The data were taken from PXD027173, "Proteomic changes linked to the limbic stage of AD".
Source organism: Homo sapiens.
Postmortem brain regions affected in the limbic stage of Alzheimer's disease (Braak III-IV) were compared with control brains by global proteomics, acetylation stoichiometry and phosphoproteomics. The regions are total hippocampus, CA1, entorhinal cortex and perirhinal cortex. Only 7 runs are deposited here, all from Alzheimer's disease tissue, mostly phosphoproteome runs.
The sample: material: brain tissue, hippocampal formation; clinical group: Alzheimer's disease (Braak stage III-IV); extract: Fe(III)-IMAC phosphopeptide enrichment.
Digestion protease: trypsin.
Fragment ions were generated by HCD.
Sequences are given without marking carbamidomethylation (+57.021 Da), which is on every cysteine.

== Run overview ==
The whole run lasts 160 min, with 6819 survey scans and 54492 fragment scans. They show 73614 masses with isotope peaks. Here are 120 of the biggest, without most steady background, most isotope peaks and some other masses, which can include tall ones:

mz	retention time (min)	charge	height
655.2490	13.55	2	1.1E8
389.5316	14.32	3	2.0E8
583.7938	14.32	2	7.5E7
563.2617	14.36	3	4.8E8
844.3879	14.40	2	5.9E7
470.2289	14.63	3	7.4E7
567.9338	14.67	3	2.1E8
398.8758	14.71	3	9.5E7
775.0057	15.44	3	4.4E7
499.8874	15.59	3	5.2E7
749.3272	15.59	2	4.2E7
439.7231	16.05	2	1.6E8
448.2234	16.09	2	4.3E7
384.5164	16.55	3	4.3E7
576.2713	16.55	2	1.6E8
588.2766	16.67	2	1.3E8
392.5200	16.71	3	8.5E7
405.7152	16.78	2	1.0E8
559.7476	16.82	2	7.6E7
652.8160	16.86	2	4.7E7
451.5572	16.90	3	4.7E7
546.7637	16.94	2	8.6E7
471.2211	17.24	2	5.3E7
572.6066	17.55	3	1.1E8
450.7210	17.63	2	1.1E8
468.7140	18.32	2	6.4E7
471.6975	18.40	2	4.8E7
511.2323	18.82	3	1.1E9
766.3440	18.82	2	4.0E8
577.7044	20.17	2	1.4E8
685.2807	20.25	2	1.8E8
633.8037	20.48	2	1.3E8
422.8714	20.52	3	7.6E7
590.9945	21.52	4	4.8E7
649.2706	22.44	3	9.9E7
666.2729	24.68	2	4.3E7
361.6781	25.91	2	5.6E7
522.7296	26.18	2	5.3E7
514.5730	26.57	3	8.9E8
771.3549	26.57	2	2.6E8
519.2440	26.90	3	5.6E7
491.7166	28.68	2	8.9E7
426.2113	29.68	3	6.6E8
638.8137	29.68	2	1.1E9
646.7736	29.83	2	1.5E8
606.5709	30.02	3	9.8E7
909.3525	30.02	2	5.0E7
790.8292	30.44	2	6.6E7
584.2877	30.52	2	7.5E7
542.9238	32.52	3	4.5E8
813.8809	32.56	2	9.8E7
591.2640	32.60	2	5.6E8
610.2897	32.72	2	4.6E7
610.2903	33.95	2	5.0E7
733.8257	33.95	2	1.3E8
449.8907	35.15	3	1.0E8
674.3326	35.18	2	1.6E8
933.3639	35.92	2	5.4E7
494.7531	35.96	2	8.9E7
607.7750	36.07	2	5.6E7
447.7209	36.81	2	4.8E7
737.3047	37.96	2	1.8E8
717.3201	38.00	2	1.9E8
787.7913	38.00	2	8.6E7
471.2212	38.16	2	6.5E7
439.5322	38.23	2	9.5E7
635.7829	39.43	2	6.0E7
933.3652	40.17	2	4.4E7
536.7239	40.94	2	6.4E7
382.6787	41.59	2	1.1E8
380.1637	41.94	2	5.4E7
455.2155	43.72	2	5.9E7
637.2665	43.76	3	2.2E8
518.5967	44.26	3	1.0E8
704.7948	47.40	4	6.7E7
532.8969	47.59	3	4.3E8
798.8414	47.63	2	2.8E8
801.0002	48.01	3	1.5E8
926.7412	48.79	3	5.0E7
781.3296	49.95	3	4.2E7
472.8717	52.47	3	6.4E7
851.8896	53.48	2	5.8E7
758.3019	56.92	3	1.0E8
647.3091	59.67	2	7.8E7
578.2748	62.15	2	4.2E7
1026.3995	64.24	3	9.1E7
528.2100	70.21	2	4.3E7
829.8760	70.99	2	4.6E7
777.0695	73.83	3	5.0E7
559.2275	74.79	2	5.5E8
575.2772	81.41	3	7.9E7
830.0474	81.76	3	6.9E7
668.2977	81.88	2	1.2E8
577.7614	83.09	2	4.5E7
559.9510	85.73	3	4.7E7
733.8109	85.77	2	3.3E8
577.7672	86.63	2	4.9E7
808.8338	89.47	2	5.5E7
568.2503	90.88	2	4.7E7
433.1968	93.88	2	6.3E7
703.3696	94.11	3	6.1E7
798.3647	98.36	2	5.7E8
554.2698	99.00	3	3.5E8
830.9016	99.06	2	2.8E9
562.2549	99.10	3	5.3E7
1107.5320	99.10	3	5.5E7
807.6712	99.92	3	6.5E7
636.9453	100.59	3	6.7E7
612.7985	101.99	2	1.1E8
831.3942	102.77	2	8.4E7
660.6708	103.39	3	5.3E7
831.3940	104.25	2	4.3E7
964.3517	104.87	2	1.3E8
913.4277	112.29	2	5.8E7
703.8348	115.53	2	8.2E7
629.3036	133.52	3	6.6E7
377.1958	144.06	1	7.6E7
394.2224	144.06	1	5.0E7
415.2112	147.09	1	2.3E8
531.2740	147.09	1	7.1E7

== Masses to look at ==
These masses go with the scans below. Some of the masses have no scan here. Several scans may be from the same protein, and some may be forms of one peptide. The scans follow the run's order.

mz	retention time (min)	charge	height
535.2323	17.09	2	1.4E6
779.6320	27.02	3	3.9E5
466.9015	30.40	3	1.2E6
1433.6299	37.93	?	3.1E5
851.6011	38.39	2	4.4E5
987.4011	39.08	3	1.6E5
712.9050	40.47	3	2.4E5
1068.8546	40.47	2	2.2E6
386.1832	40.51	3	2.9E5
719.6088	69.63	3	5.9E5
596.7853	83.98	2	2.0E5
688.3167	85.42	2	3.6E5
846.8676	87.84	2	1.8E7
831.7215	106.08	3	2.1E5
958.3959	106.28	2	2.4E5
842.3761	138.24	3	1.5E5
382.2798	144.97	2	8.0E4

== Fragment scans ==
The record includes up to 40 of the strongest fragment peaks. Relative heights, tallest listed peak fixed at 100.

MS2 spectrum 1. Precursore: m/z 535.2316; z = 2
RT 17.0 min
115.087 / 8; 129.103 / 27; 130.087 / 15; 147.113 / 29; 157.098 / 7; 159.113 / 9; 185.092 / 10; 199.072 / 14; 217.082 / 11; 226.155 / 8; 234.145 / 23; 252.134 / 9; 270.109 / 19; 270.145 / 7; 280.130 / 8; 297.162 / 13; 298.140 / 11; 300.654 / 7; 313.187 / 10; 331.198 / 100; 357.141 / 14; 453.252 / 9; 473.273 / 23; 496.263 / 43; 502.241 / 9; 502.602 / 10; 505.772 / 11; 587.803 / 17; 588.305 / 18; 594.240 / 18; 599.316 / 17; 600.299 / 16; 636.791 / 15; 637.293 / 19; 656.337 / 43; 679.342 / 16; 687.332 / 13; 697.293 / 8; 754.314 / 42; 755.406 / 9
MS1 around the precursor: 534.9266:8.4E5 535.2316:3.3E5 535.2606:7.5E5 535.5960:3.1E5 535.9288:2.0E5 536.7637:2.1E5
Candidate sequences:
  ESVGGS[Phospho]PQTK (99%)
Fragment annotation:
mz,ion
129.10,y1-H2O
130.09,y1-NH3
147.11,y1
199.07,b2-H2O
217.08,b2
298.14,b3-H2O
473.27,y4
599.32,y6-H3PO4
656.34,y7-H3PO4
697.29,y6
754.31,y7
755.41,y8-H3PO4

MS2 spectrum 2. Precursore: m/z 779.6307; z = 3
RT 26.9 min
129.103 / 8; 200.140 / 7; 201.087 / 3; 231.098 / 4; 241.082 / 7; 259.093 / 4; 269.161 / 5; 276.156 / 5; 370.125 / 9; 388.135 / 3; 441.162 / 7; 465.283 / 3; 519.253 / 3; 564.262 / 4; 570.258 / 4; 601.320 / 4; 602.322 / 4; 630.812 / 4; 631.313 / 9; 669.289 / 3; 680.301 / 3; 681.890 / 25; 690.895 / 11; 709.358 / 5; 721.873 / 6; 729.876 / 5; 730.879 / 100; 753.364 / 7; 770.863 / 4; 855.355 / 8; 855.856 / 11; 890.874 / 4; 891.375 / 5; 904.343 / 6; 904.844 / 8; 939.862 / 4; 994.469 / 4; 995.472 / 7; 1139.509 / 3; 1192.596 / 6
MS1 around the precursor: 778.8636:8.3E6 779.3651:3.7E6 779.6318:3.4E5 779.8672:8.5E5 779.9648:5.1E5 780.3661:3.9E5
Candidate sequences:
  EEEAAGGEEES[Phospho]PDSSPHGEASR (90%)
Fragment annotation:
mz,ion
231.10,a2
241.08,b2-H2O
259.09,b2
370.13,b3-H2O
388.14,b3
441.16,b4-H2O
519.25,y5
570.26,y11++
669.29,y13-H3PO4++
753.36,y7
855.36,y17-H3PO4++
855.86,y17-H3PO4++ isotope
890.87,y18-H3PO4++
891.38,y18-H3PO4++ isotope
904.34,y17++
904.84,y17++ isotope
939.86,y18++
1139.51,y11

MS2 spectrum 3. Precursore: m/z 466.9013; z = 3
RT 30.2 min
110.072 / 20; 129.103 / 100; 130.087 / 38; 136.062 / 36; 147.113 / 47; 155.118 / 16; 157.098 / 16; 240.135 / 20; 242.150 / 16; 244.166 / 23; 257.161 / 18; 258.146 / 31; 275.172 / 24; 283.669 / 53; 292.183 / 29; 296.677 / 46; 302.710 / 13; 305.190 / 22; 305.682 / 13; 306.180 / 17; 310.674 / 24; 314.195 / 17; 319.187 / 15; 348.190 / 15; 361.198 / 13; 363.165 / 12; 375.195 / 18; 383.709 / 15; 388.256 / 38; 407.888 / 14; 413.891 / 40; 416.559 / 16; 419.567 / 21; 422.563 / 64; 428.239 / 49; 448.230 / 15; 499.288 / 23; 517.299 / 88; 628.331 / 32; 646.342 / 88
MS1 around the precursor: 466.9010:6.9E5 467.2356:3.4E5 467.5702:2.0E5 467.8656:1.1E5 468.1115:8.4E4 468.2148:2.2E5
Candidate sequences:
  KKDTS[Phospho]LEELQK (65%)
  KKDT[Phospho]SLEELQK (35%)
Fragment annotation for the first candidate:
mz,ion
129.10,b2++
130.09,y1-NH3
147.11,y1
242.15,internal LQ
257.16,y2-H2O
258.15,y2-NH3
275.17,y2
388.26,y3
499.29,y4-H2O
517.30,y4
628.33,y5-H2O
646.34,y5

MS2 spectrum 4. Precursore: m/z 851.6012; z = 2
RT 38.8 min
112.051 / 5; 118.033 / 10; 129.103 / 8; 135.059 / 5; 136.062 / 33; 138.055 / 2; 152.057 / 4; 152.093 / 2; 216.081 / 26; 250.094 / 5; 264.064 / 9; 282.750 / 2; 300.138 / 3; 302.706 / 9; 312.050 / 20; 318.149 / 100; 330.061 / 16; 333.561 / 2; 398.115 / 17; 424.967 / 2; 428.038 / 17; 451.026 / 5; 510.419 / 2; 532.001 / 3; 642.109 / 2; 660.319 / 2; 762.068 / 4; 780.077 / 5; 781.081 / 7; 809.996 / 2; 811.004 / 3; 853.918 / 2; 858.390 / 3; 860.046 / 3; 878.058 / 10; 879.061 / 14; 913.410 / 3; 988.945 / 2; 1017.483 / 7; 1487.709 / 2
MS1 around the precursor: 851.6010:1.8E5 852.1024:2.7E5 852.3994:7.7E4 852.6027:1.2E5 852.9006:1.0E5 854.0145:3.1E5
Candidate sequences: no reliable match

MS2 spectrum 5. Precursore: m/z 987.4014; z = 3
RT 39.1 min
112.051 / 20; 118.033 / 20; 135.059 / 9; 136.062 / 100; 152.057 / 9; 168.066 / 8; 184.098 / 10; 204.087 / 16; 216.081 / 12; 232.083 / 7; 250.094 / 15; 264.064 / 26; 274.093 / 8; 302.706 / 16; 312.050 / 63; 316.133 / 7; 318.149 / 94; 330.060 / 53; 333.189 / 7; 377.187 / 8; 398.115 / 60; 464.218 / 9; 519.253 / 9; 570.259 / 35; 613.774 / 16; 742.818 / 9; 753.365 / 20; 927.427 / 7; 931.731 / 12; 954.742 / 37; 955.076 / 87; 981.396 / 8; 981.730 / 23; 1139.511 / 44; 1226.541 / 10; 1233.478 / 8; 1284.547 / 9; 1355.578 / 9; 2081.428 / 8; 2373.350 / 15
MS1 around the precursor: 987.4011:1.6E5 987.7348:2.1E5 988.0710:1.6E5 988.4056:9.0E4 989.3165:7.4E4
Relative to scan 2, the neutral mass is about 623.31 Da heavier. The peaks in common include scan 2's y5, y7, y11 and y11++.
Candidate sequences:
  S[Phospho]PEGPREEEAAGGEEESPDSSPHGEASR (90%)
Fragment annotation:
mz,ion
333.19,y3
377.19,y7++
464.22,y9++
519.25,y5
570.26,y11++
613.77,y12++
742.82,y14++
753.37,y7
927.43,y9
931.73,y27+++
954.74,precursor-H3PO4+++
955.08,precursor-H3PO4+++ isotope
981.40,precursor-H2O+++
981.73,precursor-NH3+++
1139.51,y11
1226.54,y12
1233.48,b11
1355.58,y13

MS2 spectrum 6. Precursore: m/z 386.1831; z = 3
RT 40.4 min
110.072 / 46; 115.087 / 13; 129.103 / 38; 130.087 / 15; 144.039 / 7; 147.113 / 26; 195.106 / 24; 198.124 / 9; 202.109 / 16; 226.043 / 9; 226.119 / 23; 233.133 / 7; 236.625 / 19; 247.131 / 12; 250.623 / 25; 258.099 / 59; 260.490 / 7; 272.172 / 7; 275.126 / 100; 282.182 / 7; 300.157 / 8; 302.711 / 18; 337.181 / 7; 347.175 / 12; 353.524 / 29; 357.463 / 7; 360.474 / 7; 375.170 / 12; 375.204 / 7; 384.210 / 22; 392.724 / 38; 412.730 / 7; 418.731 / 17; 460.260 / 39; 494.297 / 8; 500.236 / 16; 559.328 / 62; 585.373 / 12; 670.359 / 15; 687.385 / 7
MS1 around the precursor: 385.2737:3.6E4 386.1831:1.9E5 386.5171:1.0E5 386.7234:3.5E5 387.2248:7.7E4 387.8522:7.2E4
Candidate sequences:
  HHPQVLS[Phospho]MK (99%)
Fragment annotation:
mz,ion
110.07,H immonium
129.10,y1-H2O
130.09,y1-NH3
147.11,y1
198.12,internal PQ-CO
226.12,internal PQ
247.13,a2
250.62,b4++
275.13,b2
300.16,b5++
347.18,y3-H3PO4
353.52,precursor-H3PO4+++
392.72,y7-H3PO4++
460.26,y4-H3PO4
500.24,b4
559.33,y5-H3PO4
687.39,y6-H3PO4

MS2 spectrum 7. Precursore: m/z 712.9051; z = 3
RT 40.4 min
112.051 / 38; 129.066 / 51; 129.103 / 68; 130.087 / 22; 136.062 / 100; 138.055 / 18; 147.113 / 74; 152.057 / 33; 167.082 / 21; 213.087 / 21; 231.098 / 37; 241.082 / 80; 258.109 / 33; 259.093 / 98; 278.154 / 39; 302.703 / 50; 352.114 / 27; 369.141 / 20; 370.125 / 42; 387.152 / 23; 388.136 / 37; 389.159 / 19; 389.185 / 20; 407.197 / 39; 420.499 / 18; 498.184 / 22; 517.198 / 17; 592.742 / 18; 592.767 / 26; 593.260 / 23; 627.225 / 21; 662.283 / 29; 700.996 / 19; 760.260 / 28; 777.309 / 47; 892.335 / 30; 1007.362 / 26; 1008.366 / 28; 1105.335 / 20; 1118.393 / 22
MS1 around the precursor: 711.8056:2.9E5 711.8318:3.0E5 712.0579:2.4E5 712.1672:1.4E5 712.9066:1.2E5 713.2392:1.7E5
Candidate sequences:
  GAEEEEEEEDDDS[Phospho]GEEMK (99%)
Fragment annotation:
mz,ion
129.07,b2
129.10,y1-H2O
130.09,y1-NH3
147.11,y1
231.10,internal EE-CO
241.08,internal EE-H2O
258.11,b3
259.09,internal EE
278.15,y2
369.14,b4-H2O
370.13,internal EEE-H2O
387.15,b4
388.14,internal EEE
389.16,y7-H3PO4++
389.19,y3-H2O
407.20,y3
498.18,b5-H2O
593.26,y5
627.23,b6-H2O
662.28,y6-H3PO4
760.26,y6
777.31,y7-H3PO4
892.34,y8-H3PO4
1007.36,y9-H3PO4
1008.37,y9-H3PO4 isotope
1105.34,y9

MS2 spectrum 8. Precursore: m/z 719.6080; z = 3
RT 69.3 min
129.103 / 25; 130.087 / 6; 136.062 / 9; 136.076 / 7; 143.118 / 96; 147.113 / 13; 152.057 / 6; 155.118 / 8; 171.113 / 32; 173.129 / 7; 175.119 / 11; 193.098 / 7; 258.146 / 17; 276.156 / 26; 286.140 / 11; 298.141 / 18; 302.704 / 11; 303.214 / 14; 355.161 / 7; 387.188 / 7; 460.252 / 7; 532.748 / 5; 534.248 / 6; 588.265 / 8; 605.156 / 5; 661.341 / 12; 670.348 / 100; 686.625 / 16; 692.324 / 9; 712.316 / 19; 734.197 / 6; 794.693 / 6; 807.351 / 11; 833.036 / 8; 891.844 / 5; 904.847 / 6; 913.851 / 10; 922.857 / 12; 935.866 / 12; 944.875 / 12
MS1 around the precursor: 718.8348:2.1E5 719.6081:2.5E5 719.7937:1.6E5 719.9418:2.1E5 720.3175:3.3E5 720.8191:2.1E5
Candidate sequences: not identified

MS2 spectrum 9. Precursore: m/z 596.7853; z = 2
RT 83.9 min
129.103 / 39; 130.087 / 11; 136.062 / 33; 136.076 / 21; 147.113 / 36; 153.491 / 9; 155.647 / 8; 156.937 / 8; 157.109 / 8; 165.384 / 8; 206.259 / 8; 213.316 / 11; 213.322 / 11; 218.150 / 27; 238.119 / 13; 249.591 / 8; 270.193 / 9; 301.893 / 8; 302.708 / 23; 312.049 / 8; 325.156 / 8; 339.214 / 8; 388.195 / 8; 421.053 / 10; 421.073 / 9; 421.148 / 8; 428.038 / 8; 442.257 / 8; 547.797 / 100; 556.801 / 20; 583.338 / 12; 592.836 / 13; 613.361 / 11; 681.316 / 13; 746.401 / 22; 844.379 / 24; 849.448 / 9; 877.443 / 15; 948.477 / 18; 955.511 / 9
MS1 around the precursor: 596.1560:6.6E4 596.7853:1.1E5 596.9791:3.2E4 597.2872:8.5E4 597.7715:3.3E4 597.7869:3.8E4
Candidate sequences:
  RIS[Phospho]MLYMAK (99%)
Fragment annotation:
mz,ion
129.10,y1-H2O
130.09,y1-NH3
136.08,Y immonium
147.11,y1
218.15,y2
270.19,b2
339.21,b3-H3PO4
547.80,precursor-H3PO4++
583.34,b5-H3PO4
681.32,b5
746.40,b6-H3PO4
844.38,b6
877.44,b7-H3PO4
948.48,b8-H3PO4

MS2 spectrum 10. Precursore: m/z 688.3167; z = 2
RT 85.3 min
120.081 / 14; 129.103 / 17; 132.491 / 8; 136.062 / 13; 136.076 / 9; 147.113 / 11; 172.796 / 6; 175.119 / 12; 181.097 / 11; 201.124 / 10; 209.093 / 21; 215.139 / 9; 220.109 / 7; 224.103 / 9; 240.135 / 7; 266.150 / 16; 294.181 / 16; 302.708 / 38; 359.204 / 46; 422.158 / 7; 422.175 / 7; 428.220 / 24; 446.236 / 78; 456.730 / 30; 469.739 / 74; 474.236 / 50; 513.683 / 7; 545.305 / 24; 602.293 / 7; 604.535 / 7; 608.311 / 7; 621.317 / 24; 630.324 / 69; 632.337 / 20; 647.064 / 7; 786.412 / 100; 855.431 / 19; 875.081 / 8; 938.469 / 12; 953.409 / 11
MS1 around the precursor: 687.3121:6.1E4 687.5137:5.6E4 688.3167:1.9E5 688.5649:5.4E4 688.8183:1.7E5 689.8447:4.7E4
Candidate sequences:
  [Gln->pyro-Glu]-QPLTS[Phospho]PGSVSPSR (99%)
Fragment annotation:
mz,ion
175.12,y1
181.10,a2
209.09,b2
215.14,internal LT
294.18,a3
359.20,y3
446.24,y4
545.31,y5
632.34,y6
786.41,y8
855.43,y9-H3PO4
953.41,y9

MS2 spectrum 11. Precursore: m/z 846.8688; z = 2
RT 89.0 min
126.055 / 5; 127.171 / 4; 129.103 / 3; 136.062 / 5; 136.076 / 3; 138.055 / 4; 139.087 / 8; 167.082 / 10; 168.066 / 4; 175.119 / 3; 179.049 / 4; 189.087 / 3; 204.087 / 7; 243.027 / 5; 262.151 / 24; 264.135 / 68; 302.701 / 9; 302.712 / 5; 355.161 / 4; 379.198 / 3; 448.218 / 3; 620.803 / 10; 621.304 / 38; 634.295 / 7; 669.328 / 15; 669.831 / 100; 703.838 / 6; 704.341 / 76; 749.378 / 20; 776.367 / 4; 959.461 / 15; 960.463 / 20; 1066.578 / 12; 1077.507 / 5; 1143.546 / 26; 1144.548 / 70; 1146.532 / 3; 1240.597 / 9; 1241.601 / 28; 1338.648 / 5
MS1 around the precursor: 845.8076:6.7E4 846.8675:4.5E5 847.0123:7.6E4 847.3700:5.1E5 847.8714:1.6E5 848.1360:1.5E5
Candidate sequences:
  STS[Phospho]PPPSPEVWADSR (98%)
Fragment annotation:
mz,ion
175.12,y1
189.09,b2
262.15,y2
355.16,b4-H3PO4
448.22,y4
620.80,y11++
634.30,y5
669.33,y12++
703.84,y13-H3PO4++
959.46,y8
1143.55,y10
1240.60,y11

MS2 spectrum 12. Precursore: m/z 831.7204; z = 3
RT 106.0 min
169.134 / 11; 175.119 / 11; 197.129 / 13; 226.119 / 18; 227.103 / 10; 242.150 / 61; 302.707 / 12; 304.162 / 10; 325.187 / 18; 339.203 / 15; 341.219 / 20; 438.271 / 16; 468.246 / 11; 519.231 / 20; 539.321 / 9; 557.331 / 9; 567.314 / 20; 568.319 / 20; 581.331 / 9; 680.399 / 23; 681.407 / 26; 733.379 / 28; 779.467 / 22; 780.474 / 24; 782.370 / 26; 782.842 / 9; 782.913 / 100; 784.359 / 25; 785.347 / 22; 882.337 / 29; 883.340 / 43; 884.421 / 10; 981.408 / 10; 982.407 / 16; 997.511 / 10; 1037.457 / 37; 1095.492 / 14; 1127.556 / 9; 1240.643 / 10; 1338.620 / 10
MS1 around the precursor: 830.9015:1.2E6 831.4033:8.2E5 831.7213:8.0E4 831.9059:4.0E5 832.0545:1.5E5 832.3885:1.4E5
Candidate sequences:
  LQVPTPEEM[Oxidation]SNLTPESS[Phospho]PELAK (65%)
  LQVPTPEEM[Oxidation]SNLTPES[Phospho]SPELAK (25%)
Fragment annotation for the first candidate:
mz,ion
242.15,b2
325.19,internal QVP
341.22,b3
438.27,b4
519.23,y9++
539.32,b5
557.33,y5
1037.46,y9
1338.62,b12-NH3

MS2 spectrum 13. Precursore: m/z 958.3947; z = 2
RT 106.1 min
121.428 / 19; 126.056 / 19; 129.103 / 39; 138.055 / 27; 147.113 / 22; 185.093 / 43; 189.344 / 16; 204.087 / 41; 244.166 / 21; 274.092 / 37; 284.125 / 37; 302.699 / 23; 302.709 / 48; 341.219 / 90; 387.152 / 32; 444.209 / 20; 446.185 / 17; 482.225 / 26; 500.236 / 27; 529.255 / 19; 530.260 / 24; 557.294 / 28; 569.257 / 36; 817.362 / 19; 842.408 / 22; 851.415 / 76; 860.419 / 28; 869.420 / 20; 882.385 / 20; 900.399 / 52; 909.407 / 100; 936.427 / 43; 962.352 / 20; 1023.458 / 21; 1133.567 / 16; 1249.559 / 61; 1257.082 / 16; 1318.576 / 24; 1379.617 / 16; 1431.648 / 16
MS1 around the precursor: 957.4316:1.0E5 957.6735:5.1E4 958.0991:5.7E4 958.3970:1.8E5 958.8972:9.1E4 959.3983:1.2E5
Candidate sequences:
  SPSDLS[Phospho]PESPMLSS[Phospho]PPK (80%)
  SPSDLS[Phospho]PESPMLS[Phospho]SPPK (20%)
Fragment annotation for the first candidate:
mz,ion
129.10,y1-H2O
147.11,y1
185.09,b2
244.17,y2
341.22,y3
387.15,b4
482.23,b5-H2O
500.24,b5
569.26,b6-H3PO4
817.36,y15-H3PO4++
882.39,b9-H3PO4
909.41,precursor-H3PO4++
936.43,y8
962.35,b9-H2O
1023.46,y9
1249.56,y11
1318.58,y12-H3PO4

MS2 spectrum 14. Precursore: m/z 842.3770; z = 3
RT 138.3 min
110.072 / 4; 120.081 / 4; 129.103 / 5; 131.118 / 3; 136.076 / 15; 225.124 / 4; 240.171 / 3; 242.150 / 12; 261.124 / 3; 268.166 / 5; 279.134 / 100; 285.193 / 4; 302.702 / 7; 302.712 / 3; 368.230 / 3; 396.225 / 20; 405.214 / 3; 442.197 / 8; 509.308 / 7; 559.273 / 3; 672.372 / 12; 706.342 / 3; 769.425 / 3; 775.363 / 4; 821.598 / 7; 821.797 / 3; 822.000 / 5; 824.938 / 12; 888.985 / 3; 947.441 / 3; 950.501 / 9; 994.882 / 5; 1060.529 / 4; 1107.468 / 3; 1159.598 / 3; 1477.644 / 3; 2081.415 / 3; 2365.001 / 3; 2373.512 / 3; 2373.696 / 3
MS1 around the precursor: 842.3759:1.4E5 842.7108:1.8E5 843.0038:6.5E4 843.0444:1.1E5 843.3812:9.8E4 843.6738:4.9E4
Candidate sequences:
  LQSTEFSPSGSETGS[Phospho]PGLQIYPY (35%)
  LQSTEFS[Phospho]PSGSETGSPGLQIYPY (35%)
  LQSTEFSPSGS[Phospho]ETGSPGLQIYPY (10%)
  LQSTEFSPS[Phospho]GSETGSPGLQIYPY (5%)
Fragment annotation for the first candidate:
mz,ion
120.08,F immonium
136.08,Y immonium
225.12,b2-NH3
242.15,b2
261.12,y2-H2O
268.17,internal PGL
279.13,y2
396.23,internal PGLQ
405.21,internal QIY
442.20,y3
509.31,internal PGLQI
559.27,b5
672.37,internal PGLQIY
706.34,b6
775.36,b7-H2O
950.50,y8
1477.64,b15-H3PO4

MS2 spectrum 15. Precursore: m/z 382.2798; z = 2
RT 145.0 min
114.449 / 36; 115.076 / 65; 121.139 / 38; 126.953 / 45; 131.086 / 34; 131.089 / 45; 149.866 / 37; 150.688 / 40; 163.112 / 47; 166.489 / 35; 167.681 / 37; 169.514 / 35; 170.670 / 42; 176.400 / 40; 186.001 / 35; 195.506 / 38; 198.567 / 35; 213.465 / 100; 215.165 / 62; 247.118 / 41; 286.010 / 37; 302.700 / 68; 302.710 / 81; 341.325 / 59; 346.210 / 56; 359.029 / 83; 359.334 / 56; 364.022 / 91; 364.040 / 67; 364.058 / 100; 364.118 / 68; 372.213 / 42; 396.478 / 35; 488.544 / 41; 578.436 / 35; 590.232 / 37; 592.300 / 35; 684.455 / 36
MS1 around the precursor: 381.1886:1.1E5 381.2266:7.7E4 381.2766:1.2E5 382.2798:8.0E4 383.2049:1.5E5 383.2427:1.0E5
Candidate sequences: no confident match

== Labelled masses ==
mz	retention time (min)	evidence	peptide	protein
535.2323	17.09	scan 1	ESVGGS[Phospho]PQTK	DMTN
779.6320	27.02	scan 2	EEEAAGGEEES[Phospho]PDSSPHGEASR	CLIC6
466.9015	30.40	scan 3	KKDTS[Phospho]LEELQK (site uncertain)	STMN3
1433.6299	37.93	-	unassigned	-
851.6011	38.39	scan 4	unassigned	-
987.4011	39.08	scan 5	S[Phospho]PEGPREEEAAGGEEESPDSSPHGEASR	CLIC6
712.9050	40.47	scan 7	GAEEEEEEEDDDS[Phospho]GEEMK	DMTN
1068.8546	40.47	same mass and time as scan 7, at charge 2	GAEEEEEEEDDDS[Phospho]GEEMK	DMTN
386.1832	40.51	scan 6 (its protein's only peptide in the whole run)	HHPQVLS[Phospho]MK	ATIC (rests on one peptide)
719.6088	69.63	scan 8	unassigned	-
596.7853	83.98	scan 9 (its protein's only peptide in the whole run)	RIS[Phospho]MLYMAK	SHTN1 (rests on one peptide)
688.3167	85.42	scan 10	[Gln->pyro-Glu]-QPLTS[Phospho]PGSVSPSR	DMTN
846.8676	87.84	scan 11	STS[Phospho]PPPSPEVWADSR	DMTN
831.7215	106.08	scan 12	LQVPTPEEM[Oxidation]SNLTPESS[Phospho]PELAK (site uncertain)	BRSK2
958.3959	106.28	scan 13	SPSDLS[Phospho]PESPMLSS[Phospho]PPK (site uncertain)	STMN3
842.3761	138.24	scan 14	LQSTEFSPSGSETGS[Phospho]PGLQIYPY (site uncertain)	a variant or close relative of DMTN
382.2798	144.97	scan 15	unassigned	-

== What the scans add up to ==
- Scans 1, 7, 10, 11 and 14: 5 peptides of Dematin (DMTN, Q08495) or of its close relatives.
- Scans 2 and 5: 2 peptides of Chloride intracellular channel protein 6 (CLIC6, Q96NY7). These scans cover residues 377-404 of its 704 residues.
- Scans 3 and 13: 2 peptides of Stathmin-3 (STMN3, Q9NZ72). These scans cover residues 60-87 of its 180 residues.